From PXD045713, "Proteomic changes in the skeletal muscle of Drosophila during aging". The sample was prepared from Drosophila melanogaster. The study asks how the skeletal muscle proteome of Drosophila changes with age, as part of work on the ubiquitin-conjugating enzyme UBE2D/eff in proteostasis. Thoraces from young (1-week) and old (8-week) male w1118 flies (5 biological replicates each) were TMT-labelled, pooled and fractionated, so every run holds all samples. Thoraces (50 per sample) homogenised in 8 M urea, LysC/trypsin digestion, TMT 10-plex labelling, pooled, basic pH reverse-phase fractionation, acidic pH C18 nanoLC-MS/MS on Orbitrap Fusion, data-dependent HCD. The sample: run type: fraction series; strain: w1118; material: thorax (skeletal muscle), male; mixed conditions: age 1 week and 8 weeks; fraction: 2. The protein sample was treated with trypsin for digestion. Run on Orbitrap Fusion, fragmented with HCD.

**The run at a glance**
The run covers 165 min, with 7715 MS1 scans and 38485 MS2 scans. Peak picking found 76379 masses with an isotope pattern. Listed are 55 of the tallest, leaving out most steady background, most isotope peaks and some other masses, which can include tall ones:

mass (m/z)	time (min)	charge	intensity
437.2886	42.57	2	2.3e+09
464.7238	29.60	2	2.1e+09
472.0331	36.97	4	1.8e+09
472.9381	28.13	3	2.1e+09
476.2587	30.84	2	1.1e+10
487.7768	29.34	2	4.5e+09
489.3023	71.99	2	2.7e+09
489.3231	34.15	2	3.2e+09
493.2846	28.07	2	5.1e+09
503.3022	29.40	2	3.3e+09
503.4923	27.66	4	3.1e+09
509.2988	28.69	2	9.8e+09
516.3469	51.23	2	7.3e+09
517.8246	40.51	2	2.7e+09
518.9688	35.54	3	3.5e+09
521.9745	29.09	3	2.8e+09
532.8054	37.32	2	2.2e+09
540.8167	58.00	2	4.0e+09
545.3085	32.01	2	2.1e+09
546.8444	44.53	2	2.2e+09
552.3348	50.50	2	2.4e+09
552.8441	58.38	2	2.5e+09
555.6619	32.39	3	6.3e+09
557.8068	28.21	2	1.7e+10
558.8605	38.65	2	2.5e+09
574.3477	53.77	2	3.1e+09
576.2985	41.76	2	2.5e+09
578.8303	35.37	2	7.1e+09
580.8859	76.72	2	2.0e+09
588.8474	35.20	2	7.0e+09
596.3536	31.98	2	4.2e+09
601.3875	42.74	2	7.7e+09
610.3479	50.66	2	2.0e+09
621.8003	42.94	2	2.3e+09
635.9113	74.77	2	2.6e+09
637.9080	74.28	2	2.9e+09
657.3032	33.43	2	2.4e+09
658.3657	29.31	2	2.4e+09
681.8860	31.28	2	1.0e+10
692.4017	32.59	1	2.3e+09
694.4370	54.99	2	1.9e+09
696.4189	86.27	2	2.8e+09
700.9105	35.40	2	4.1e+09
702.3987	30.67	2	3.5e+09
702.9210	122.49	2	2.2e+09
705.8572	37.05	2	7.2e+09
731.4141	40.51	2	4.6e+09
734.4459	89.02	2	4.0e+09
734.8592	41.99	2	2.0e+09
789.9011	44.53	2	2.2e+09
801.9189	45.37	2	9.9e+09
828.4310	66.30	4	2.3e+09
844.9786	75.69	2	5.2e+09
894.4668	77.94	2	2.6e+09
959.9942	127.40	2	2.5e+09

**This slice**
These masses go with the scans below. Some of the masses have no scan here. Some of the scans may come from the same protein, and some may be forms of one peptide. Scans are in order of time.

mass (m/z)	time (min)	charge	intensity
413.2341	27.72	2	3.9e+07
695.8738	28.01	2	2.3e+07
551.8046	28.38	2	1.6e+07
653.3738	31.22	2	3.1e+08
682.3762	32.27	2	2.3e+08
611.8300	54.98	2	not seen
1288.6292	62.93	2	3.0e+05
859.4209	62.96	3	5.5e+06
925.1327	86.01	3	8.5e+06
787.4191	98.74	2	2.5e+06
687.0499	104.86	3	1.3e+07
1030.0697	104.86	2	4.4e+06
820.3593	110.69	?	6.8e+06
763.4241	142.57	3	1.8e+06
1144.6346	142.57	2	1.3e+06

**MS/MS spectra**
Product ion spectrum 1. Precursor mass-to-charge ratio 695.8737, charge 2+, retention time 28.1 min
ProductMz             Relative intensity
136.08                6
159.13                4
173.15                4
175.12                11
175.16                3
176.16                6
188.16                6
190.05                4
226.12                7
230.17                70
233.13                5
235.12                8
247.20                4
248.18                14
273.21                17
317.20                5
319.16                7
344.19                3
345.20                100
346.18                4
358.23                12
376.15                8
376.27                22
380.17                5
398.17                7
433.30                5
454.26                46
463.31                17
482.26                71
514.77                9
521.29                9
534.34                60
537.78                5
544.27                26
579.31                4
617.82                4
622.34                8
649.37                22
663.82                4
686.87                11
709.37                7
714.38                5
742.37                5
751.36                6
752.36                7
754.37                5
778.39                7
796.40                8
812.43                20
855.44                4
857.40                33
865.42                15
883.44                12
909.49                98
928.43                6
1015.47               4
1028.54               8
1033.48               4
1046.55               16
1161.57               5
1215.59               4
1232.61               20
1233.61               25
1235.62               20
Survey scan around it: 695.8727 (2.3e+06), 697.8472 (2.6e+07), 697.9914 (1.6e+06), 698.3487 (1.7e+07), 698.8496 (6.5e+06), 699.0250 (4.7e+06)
Annotation:
| m/z | ion |
|---|---|
| 376.27 | y1 +K[+229.1629] |
| 463.31 | y2 +S |
| 534.34 | y3 +A |
| 649.37 | y4 +D |
| 812.43 | y5 +Y |
| 909.49 | y6 +P |
| 1046.55 | y7 +H |
| 345.20 | b1 +[+229.1629]-D |
| 482.26 | b2 +H |
| 579.31 | b3 +P |
| 742.37 | b4 +Y |
| 857.40 | b5 +D |
| 928.43 | b6 +A |
| 1015.47 | b7 +S |
| 1028.54 | y7-H2O |
| 514.77 | y7-H2O++ |
| 317.20 | a1 |
| 454.26 | a2 |
| 714.38 | a4 |
| 686.87 | p-H2O++ |
| 235.12 | int HP |
| 376.15 | int PYD |
| 136.08 | immonium Y |
| 230.17 | tag ion |
Possible identities:
1) [+229.1629]-DHPYDASK[+229.1629] | almost certain, 99%
Source protein: V-type proton ATPase subunit F 1 (Vha14-1, Q24583)

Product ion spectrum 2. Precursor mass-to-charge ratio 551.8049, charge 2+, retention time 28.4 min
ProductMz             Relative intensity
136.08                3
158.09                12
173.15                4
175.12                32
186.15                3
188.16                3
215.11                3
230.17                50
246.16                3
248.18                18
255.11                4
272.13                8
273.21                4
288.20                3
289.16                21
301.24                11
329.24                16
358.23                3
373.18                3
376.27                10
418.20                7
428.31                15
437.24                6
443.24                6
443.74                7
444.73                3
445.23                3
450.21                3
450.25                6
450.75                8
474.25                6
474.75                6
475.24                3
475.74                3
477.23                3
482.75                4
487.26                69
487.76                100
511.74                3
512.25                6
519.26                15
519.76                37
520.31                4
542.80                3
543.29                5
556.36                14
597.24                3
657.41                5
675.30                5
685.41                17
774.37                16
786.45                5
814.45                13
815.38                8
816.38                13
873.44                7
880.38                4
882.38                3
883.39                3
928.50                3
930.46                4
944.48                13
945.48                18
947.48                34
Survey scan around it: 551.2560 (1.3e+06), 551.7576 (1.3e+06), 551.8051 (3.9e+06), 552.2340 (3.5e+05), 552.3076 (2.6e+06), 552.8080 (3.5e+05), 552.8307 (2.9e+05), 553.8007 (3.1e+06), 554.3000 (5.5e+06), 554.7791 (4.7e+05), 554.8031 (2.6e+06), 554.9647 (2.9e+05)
Annotation:
| m/z | ion |
|---|---|
| 175.12 | y1 +R |
| 289.16 | y2 +N |
| 418.20 | y3 +E |
| 675.30 | y5 +QE |
| 774.37 | y6 +V |
| 329.24 | b1 +[+229.1629]-V |
| 428.31 | b2 +V |
| 556.36 | b3 +Q |
| 685.41 | b4 +E |
| 814.45 | b5 +E |
| 928.50 | b6 +N |
| 158.09 | y1-NH3 |
| 272.13 | y2-NH3 |
| 301.24 | a1 |
| 657.41 | a4 |
| 786.45 | a5 |
| 542.80 | p-H2O++ |
| 543.29 | p-NH3++ |
| 230.17 | tag ion |
Possible identities:
1) [+229.1629]-VVQEENR | almost certain, 98%
Source protein: AT08590p (Ccdc6, Q8IHE7)

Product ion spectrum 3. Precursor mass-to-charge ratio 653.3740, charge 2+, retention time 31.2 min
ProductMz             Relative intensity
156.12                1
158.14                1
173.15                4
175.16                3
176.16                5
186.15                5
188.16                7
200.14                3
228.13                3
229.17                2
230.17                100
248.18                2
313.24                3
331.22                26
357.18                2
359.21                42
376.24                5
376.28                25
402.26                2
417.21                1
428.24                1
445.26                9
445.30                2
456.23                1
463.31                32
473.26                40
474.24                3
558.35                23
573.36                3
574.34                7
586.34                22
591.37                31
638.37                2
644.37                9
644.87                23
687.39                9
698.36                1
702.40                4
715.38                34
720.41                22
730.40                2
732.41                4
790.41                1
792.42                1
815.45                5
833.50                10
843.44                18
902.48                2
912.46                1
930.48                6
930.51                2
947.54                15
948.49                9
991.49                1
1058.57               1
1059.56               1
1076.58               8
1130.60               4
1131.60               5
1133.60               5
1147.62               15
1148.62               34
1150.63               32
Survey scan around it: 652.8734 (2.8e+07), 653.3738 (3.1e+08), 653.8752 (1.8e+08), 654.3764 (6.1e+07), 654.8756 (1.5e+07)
Annotation:
| m/z | ion |
|---|---|
| 376.28 | y1 +K[+229.1629] |
| 463.31 | y2 +S |
| 591.37 | y3 +Q |
| 720.41 | y4 +E |
| 833.50 | y5 +L |
| 947.54 | y6 +N |
| 359.21 | b1 +[+229.1629]-E |
| 473.26 | b2 +N |
| 586.34 | b3 +L |
| 715.38 | b4 +E |
| 843.44 | b5 +Q |
| 930.48 | b6 +S |
| 445.30 | y2-H2O |
| 573.36 | y3-H2O |
| 574.34 | y3-NH3 |
| 702.40 | y4-H2O |
| 930.51 | y6-NH3 |
| 456.23 | b2-NH3 |
| 698.36 | b4-NH3 |
| 912.46 | b6-H2O |
| 331.22 | a1 |
| 445.26 | a2 |
| 558.35 | a3 |
| 687.39 | a4 |
| 815.45 | a5 |
| 902.48 | a6 |
| 644.37 | p-H2O++ |
| 644.87 | p-NH3++ |
| 200.14 | int NL-CO |
| 228.13 | int NL |
| 357.18 | int NLE |
| 230.17 | tag ion |
Possible identities:
1) [+229.1629]-ENLEQSK[+229.1629] | almost certain, 99%
Source protein: CAP, isoform X (CAP, A0A0B4K7L3)

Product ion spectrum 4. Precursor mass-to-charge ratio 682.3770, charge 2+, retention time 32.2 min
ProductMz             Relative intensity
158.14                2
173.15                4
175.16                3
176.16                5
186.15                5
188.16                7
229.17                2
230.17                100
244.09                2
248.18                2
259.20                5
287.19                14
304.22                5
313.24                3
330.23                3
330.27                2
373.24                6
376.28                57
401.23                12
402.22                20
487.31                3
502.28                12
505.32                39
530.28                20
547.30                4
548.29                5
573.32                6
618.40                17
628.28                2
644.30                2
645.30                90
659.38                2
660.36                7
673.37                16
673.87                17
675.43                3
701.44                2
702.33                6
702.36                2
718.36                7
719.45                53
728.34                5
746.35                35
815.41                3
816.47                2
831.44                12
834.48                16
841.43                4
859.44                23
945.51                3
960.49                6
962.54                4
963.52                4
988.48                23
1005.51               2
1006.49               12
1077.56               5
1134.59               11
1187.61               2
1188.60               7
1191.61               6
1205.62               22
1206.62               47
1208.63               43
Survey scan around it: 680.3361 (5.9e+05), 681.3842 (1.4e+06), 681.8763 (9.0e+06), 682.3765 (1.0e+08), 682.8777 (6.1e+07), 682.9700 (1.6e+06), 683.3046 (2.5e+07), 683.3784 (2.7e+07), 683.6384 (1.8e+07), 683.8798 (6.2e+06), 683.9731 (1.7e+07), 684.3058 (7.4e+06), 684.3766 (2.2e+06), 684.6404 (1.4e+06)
Annotation:
| m/z | ion |
|---|---|
| 376.28 | y1 +K[+229.1629] |
| 505.32 | y2 +E |
| 618.40 | y3 +I |
| 719.45 | y4 +T |
| 962.54 | y6 +NE |
| 1077.56 | y7 +D |
| 287.19 | b1 +[+229.1629]-G |
| 402.22 | b2 +D |
| 645.30 | b4 +NE |
| 746.35 | b5 +T |
| 859.44 | b6 +I |
| 988.48 | b7 +E |
| 487.31 | y2-H2O |
| 701.44 | y4-H2O |
| 945.51 | y6-NH3 |
| 530.28 | y7-H2O++ |
| 628.28 | b4-NH3 |
| 728.34 | b5-H2O |
| 841.43 | b6-H2O |
| 259.20 | a1 |
| 718.36 | a5 |
| 831.44 | a6 |
| 960.49 | a7 |
| 673.37 | p-H2O++ |
| 673.87 | p-NH3++ |
| 244.09 | int NE |
| 230.17 | tag ion |
Possible identities:
1) [+229.1629]-GDNETIEK[+229.1629] | more likely than not, 65%

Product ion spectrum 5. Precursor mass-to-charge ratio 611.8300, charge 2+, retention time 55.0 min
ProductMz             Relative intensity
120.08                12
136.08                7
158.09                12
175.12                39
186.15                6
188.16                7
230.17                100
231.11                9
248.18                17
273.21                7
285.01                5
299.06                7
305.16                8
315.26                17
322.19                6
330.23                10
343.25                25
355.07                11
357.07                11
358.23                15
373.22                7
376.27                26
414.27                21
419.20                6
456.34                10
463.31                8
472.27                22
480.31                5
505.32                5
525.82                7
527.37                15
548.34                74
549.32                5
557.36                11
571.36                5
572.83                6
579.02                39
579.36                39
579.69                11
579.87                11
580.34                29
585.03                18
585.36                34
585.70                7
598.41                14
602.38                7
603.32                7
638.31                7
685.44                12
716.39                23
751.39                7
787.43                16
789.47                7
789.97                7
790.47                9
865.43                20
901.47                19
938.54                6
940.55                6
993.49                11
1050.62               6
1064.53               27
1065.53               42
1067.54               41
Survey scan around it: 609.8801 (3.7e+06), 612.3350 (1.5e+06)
Annotation:
| m/z | ion |
|---|---|
| 175.12 | y1 +R |
| 322.19 | y2 +F |
| 638.31 | y5 +MAN |
| 751.39 | y6 +L |
| 865.43 | y7 +N |
| 358.23 | b1 +[+229.1629]-Q |
| 472.27 | b2 +N |
| 585.36 | b3 +L |
| 716.39 | b4 +M |
| 787.43 | b5 +A |
| 901.47 | b6 +N |
| 158.09 | y1-NH3 |
| 305.16 | y2-NH3 |
| 419.20 | y3-NH3 |
| 330.23 | a1 |
| 557.36 | a3 |
| 603.32 | p-NH3++ |
| 120.08 | immonium F |
| 230.17 | tag ion |
Possible identities:
1) [+229.1629]-QNLMANFR | almost certain, 99%
Source protein: AT26369p (BcDNA:GH04922, Q6AWF2)

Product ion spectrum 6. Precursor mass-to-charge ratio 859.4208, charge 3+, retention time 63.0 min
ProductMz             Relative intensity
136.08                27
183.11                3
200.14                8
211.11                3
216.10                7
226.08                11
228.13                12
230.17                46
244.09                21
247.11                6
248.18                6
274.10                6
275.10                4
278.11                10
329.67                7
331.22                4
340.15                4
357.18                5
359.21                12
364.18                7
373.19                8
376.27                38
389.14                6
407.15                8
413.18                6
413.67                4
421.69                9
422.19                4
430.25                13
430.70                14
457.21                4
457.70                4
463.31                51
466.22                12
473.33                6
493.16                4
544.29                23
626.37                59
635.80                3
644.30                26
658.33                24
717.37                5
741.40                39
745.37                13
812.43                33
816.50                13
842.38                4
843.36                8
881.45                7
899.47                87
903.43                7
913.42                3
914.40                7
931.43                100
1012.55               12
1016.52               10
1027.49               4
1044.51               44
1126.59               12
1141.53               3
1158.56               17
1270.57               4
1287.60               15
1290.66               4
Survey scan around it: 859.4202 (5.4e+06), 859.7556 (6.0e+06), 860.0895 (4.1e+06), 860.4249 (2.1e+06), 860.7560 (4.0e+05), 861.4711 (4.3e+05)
Annotation:
| m/z | ion |
|---|---|
| 376.27 | y1 +K[+229.1629] |
| 463.31 | y2 +S |
| 626.37 | y3 +Y |
| 741.40 | y4 +D |
| 812.43 | y5 +A |
| 899.47 | y6 +S |
| 1012.55 | y7 +I |
| 1126.59 | y8 +N |
| 359.21 | b1 +[+229.1629]-E |
| 430.25 | b2 +A |
| 544.29 | b3 +N |
| 658.33 | b4 +N |
| 745.37 | b5 +S |
| 931.43 | b7 +DA |
| 1044.51 | b8 +L |
| 1158.56 | b9 +N |
| 1287.60 | b10 +E |
| 881.45 | y6-H2O |
| 842.38 | b6-H2O |
| 843.36 | b6-NH3 |
| 913.42 | b7-H2O |
| 914.40 | b7-NH3 |
| 1027.49 | b8-NH3 |
| 1141.53 | b9-NH3 |
| 1270.57 | b10-NH3 |
| 331.22 | a1 |
| 717.37 | a5 |
| 903.43 | a7 |
| 1016.52 | a8 |
| 200.14 | int LN-CO |
| 216.10 | int NE-CO |
| 226.08 | int NE-H2O |
| 228.13 | int LN |
| 244.09 | int NE |
| 274.10 | int SDA |
| 278.11 | int YN |
| 357.18 | int LNE |
| 389.14 | int NEY-H2O |
| 407.15 | int NEY |
| 136.08 | immonium Y |
| 230.17 | tag ion |
Possible identities:
1) [+229.1629]-EANNSDALNEYNISADYSK[+229.1629] | almost certain, 99%
Source protein: P120 catenin (p120ctn, Q7PLI0)

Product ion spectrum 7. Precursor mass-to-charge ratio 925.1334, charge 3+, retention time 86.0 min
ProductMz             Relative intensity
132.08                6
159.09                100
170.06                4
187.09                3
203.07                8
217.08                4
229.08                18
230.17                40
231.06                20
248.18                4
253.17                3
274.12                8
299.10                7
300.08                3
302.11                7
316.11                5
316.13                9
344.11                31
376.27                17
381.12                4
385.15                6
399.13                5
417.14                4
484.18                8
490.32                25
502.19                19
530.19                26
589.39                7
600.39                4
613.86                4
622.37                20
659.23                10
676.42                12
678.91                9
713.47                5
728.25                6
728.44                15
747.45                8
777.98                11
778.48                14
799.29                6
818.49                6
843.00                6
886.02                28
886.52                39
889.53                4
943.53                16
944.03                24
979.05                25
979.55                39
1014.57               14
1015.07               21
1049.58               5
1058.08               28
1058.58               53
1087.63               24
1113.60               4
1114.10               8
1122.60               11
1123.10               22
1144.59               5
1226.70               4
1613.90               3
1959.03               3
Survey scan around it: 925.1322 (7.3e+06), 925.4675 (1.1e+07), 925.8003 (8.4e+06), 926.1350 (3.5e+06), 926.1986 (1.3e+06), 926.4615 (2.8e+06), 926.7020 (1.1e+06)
Annotation:
| m/z | ion |
|---|---|
| 376.27 | y1 +K[+229.1629] |
| 490.32 | y2 +N |
| 589.39 | y3 +V |
| 676.42 | y4 +S |
| 747.45 | y5 +A |
| 818.49 | y6 +A |
| 889.53 | y7 +A |
| 1087.63 | y9 +PT |
| 622.37 | y10++ +R |
| 678.91 | y11++ +I |
| 728.44 | y12++ +V |
| 777.98 | y13++ +V |
| 886.02 | y15++ +SE |
| 943.53 | y16++ +D |
| 979.05 | y17++ +A |
| 1014.57 | y18++ +A |
| 1058.08 | y19++ +S |
| 1122.60 | y20++ +E |
| 229.08 | b2 +[+42.0106]-AD |
| 344.11 | b3 +D |
| 530.19 | b4 +W |
| 659.23 | b5 +E |
| 1226.70 | y10-NH3 |
| 613.86 | y10-NH3++ |
| 1049.58 | y19-NH3++ |
| 1113.60 | y20-H2O++ |
| 1114.10 | y20-NH3++ |
| 728.25 | b6-H2O |
| 799.29 | b7-H2O |
| 316.11 | a3 |
| 502.19 | a4 |
| 203.07 | int DS |
| 217.08 | int ES |
| 231.06 | int DD |
| 274.12 | int DW-CO |
| 302.11 | int DW |
| 316.13 | int WE |
| 417.14 | int DDW |
| 159.09 | immonium W |
| 230.17 | tag ion |
| 778.48 | y13++ isotope |
| 886.52 | y15++ isotope |
| 944.03 | y16++ isotope |
| 979.55 | y17++ isotope |
| 1015.07 | y18++ isotope |
| 1058.58 | y19++ isotope |
| 1123.10 | y20++ isotope |
Possible identities:
1) [+42.0106]-ADDWESAADSEVVIRPTAAASVNK[+229.1629] | almost certain, 99%
Source protein: Eukaryotic translation initiation factor 3 subunit J (eIF3j, Q7K550)

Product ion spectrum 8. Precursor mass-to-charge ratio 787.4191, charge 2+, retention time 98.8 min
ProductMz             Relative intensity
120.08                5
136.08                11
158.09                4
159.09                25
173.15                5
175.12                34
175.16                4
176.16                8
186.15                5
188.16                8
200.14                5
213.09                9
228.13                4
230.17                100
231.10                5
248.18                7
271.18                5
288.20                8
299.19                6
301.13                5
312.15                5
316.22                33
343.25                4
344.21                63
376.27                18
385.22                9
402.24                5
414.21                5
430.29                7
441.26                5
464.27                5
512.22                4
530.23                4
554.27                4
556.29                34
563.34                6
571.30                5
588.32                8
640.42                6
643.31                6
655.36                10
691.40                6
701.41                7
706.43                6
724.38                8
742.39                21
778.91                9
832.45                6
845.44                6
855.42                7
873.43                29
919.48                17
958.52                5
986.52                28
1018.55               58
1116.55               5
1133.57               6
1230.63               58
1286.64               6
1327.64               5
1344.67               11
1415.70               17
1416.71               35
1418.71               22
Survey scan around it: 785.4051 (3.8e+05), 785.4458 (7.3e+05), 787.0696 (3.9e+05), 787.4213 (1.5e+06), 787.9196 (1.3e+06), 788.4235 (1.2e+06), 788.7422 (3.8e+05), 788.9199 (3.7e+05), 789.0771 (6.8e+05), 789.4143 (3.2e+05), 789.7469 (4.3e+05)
Annotation:
| m/z | ion |
|---|---|
| 175.12 | y1 +R |
| 288.20 | y2 +I |
| 402.24 | y3 +N |
| 588.32 | y4 +W |
| 701.41 | y5 +L |
| 832.45 | y6 +M |
| 919.48 | y7 +S |
| 1018.55 | y8 +V |
| 1133.57 | y9 +D |
| 1230.63 | y10 +P |
| 344.21 | b1 +[+229.1629]-N |
| 441.26 | b2 +P |
| 556.29 | b3 +D |
| 655.36 | b4 +V |
| 742.39 | b5 +S |
| 873.43 | b6 +M |
| 986.52 | b7 +L |
| 1286.64 | b9 +WN |
| 158.09 | y1-NH3 |
| 271.18 | y2-NH3 |
| 385.22 | y3-NH3 |
| 571.30 | y4-NH3 |
| 1116.55 | y9-NH3 |
| 724.38 | b5-H2O |
| 855.42 | b6-H2O |
| 316.22 | a1 |
| 845.44 | a6 |
| 958.52 | a7 |
| 778.91 | p-NH3++ |
| 200.14 | int NI-CO |
| 213.09 | int PD |
| 228.13 | int NI |
| 301.13 | int WN |
| 312.15 | int PDV |
| 414.21 | int LWN |
| 530.23 | int PDVSM |
| 643.31 | int PDVSML |
| 159.09 | immonium W |
| 230.17 | tag ion |
Possible identities:
1) [+229.1629]-NPDVSMLWNIR | almost certain, 99%
Source protein: Geranylgeranyl transferase type-2 subunit alpha (RabGGTa, Q9VN77)

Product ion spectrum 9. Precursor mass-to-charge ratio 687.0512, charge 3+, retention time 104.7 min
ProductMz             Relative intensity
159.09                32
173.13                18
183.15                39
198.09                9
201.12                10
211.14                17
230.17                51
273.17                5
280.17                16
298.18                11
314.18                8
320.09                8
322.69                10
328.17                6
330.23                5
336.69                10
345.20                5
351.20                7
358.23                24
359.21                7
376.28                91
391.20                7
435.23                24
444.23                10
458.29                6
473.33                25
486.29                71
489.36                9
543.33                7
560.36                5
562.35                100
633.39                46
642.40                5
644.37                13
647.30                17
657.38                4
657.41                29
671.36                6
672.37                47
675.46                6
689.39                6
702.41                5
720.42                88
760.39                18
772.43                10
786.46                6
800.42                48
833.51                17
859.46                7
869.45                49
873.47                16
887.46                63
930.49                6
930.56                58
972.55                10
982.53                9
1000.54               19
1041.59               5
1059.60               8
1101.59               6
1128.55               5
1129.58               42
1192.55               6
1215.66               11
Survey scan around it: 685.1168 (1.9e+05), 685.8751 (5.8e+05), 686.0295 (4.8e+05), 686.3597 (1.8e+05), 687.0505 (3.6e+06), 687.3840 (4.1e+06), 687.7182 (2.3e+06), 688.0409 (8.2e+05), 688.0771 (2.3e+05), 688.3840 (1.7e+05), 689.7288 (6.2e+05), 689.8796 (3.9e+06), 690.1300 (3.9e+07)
Annotation:
| m/z | ion |
|---|---|
| 376.28 | y1 +K[+229.1629] |
| 562.35 | y2 +W |
| 633.39 | y3 +A |
| 720.42 | y4 +S |
| 833.51 | y5 +L |
| 930.56 | y6 +P |
| 1059.60 | y7 +E |
| 358.23 | b1 +[+229.1629]-Q |
| 486.29 | b2 +Q |
| 672.37 | b3 +W |
| 800.42 | b4 +Q |
| 887.46 | b5 +S |
| 1000.54 | b6 +I |
| 1129.58 | b7 +E |
| 273.17 | y2-NH3++ |
| 702.41 | y4-H2O |
| 1041.59 | y7-H2O |
| 869.45 | b5-H2O |
| 982.53 | b6-H2O |
| 330.23 | a1 |
| 458.29 | a2 |
| 644.37 | a3 |
| 772.43 | a4 |
| 859.46 | a5 |
| 972.55 | a6 |
| 1101.59 | a7 |
| 173.13 | int SI-CO |
| 183.15 | int PL-CO |
| 201.12 | int SI |
| 211.14 | int PL |
| 280.17 | int PLS-H2O |
| 298.18 | int PLS |
| 159.09 | immonium W |
| 230.17 | tag ion |
Possible identities:
1) [+229.1629]-QQWQSIEPLSAWK[+229.1629] | almost certain, 99%
Source protein: Thioredoxin-related transmembrane protein 1 (Dmel\CG5554, A0A0B4LHC9)
Likely interfering peptide: [+229.1629]-GMNDLLGM[+15.9949]DLVPSPK[+229.1629]/3 at m/z 687.71, with y2 473.33, y3 560.36, b4 647.30, y4 657.41, b5 760.39, b6 873.47, b7 930.49, b9 1192.55

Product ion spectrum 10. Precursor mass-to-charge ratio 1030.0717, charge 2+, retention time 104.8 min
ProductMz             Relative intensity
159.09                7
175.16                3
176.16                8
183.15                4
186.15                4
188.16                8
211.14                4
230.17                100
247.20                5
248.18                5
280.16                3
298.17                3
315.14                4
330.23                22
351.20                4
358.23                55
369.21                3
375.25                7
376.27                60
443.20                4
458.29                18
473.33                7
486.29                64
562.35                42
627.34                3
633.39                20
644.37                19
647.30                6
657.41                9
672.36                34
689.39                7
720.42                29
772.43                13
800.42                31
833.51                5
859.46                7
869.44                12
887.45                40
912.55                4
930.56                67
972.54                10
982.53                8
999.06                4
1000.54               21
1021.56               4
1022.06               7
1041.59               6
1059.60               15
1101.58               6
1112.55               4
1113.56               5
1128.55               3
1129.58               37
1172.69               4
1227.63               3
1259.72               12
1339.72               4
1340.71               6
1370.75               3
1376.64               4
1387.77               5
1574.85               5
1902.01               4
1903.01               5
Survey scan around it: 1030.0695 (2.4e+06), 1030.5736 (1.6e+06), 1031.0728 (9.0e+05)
Same neutral mass as scan 9, in a different charge state and at about the same time. Shared peaks include that scan's b7, y1, y2, y3, y4, y5, y6 and y7.
Annotation:
| m/z | ion |
|---|---|
| 376.27 | y1 +K[+229.1629] |
| 562.35 | y2 +W |
| 633.39 | y3 +A |
| 720.42 | y4 +S |
| 833.51 | y5 +L |
| 930.56 | y6 +P |
| 1059.60 | y7 +E |
| 1172.69 | y8 +I |
| 1259.72 | y9 +S |
| 1387.77 | y10 +Q |
| 358.23 | b1 +[+229.1629]-Q |
| 486.29 | b2 +Q |
| 672.36 | b3 +W |
| 800.42 | b4 +Q |
| 887.45 | b5 +S |
| 1000.54 | b6 +I |
| 1129.58 | b7 +E |
| 1339.72 | b9 +PL |
| 912.55 | y6-H2O |
| 1041.59 | y7-H2O |
| 1370.75 | y10-NH3 |
| 869.44 | b5-H2O |
| 982.53 | b6-H2O |
| 1112.55 | b7-NH3 |
| 330.23 | a1 |
| 458.29 | a2 |
| 644.37 | a3 |
| 772.43 | a4 |
| 859.46 | a5 |
| 972.54 | a6 |
| 1101.58 | a7 |
| 1021.56 | p-NH3++ |
| 183.15 | int PL-CO |
| 211.14 | int PL |
| 280.16 | int PLS-H2O |
| 298.17 | int PLS |
| 315.14 | int QW |
| 369.21 | int PLSA |
| 443.20 | int QWQ |
| 159.09 | immonium W |
| 230.17 | tag ion |
| 1022.06 | p-NH3++ isotope |
| 1113.56 | b7-NH3 isotope |
Possible identities:
1) [+229.1629]-QQWQSIEPLSAWK[+229.1629] | almost certain, 99%
Source protein: Thioredoxin-related transmembrane protein 1 (Dmel\CG5554, A0A0B4LHC9)

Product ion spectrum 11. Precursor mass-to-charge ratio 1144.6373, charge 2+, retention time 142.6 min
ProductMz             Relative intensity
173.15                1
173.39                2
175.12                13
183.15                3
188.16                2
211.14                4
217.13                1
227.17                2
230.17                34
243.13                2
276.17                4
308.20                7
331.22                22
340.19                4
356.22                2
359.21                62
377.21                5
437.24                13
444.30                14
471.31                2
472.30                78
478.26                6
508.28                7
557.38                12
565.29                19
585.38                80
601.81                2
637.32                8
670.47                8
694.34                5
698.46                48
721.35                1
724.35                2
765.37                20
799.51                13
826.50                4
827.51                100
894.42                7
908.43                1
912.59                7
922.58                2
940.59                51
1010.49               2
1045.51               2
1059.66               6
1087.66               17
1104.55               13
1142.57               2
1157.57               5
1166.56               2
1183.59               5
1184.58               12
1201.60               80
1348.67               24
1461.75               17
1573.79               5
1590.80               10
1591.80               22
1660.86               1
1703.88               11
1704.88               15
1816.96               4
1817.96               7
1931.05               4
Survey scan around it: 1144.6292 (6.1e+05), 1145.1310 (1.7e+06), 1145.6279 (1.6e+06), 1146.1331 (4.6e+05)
Annotation:
| m/z | ion |
|---|---|
| 175.12 | y1 +R |
| 276.17 | y2 +T |
| 377.21 | y3 +T |
| 478.26 | y4 +T |
| 565.29 | y5 +S |
| 694.34 | y6 +E |
| 765.37 | y7 +A |
| 894.42 | y8 +E |
| 1104.55 | y10 +PI |
| 1201.60 | y11 +P |
| 1348.67 | y12 +F |
| 1461.75 | y13 +L |
| 1590.80 | y14 +E |
| 1703.88 | y15 +L |
| 1816.96 | y16 +L |
| 359.21 | b1 +[+229.1629]-E |
| 472.30 | b2 +L |
| 585.38 | b3 +L |
| 698.46 | b4 +L |
| 827.51 | b5 +E |
| 940.59 | b6 +L |
| 1087.66 | b7 +F |
| 1183.59 | y11-H2O |
| 1184.58 | y11-NH3 |
| 922.58 | b6-H2O |
| 331.22 | a1 |
| 444.30 | a2 |
| 557.38 | a3 |
| 670.47 | a4 |
| 799.51 | a5 |
| 912.59 | a6 |
| 1059.66 | a7 |
| 183.15 | int PI-CO |
| 211.14 | int PI |
| 227.17 | int LL |
| 243.13 | int LE |
| 308.20 | int PPI |
| 340.19 | int PIE |
| 356.22 | int LLE |
| 437.24 | int PPIE |
| 508.28 | int PPIEA |
| 637.32 | int PPIEAE |
| 230.17 | tag ion |
| 1704.88 | y15 isotope |
| 1817.96 | y16 isotope |
Possible identities:
1) [+229.1629]-ELLLELFPPIEAESTTTR | highly likely, 90%
Source protein: 2-(3-amino-3-carboxypropyl)histidine synthase subunit 2 (Dph2, Q9VFE9)

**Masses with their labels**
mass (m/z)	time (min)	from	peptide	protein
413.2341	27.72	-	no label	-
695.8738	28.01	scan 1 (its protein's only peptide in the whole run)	[+229.1629]-DHPYDASK[+229.1629]	Vha14-1 (rests on one peptide)
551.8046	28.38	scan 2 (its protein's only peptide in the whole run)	[+229.1629]-VVQEENR	Ccdc6 (rests on one peptide)
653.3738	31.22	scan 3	[+229.1629]-ENLEQSK[+229.1629]	CAP
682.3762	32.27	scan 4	[+229.1629]-GDNETIEK[+229.1629] (uncertain)	-
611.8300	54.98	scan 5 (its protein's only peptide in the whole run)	[+229.1629]-QNLMANFR	AT26369p (Q6AWF2) (rests on one peptide)
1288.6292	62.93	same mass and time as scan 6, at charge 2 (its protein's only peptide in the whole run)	[+229.1629]-EANNSDALNEYNISADYSK[+229.1629]	p120ctn (rests on one peptide)
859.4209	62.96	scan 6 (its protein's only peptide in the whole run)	[+229.1629]-EANNSDALNEYNISADYSK[+229.1629]	p120ctn (rests on one peptide)
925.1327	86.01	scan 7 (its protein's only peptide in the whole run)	[+42.0106]-ADDWESAADSEVVIRPTAAASVNK[+229.1629]	eIF3j (rests on one peptide)
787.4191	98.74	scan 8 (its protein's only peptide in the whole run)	[+229.1629]-NPDVSMLWNIR	RabGGTa (rests on one peptide)
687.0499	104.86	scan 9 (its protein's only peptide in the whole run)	[+229.1629]-QQWQSIEPLSAWK[+229.1629]	Thioredoxin-related transmembrane protein 1 (A0A0B4LHC9) (rests on one peptide)
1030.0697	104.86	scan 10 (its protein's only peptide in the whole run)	[+229.1629]-QQWQSIEPLSAWK[+229.1629]	Thioredoxin-related transmembrane protein 1 (A0A0B4LHC9) (rests on one peptide)
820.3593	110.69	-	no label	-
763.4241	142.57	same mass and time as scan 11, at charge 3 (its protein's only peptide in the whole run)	[+229.1629]-ELLLELFPPIEAESTTTR	Dph2 (rests on one peptide)
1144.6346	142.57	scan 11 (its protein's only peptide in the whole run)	[+229.1629]-ELLLELFPPIEAESTTTR	Dph2 (rests on one peptide)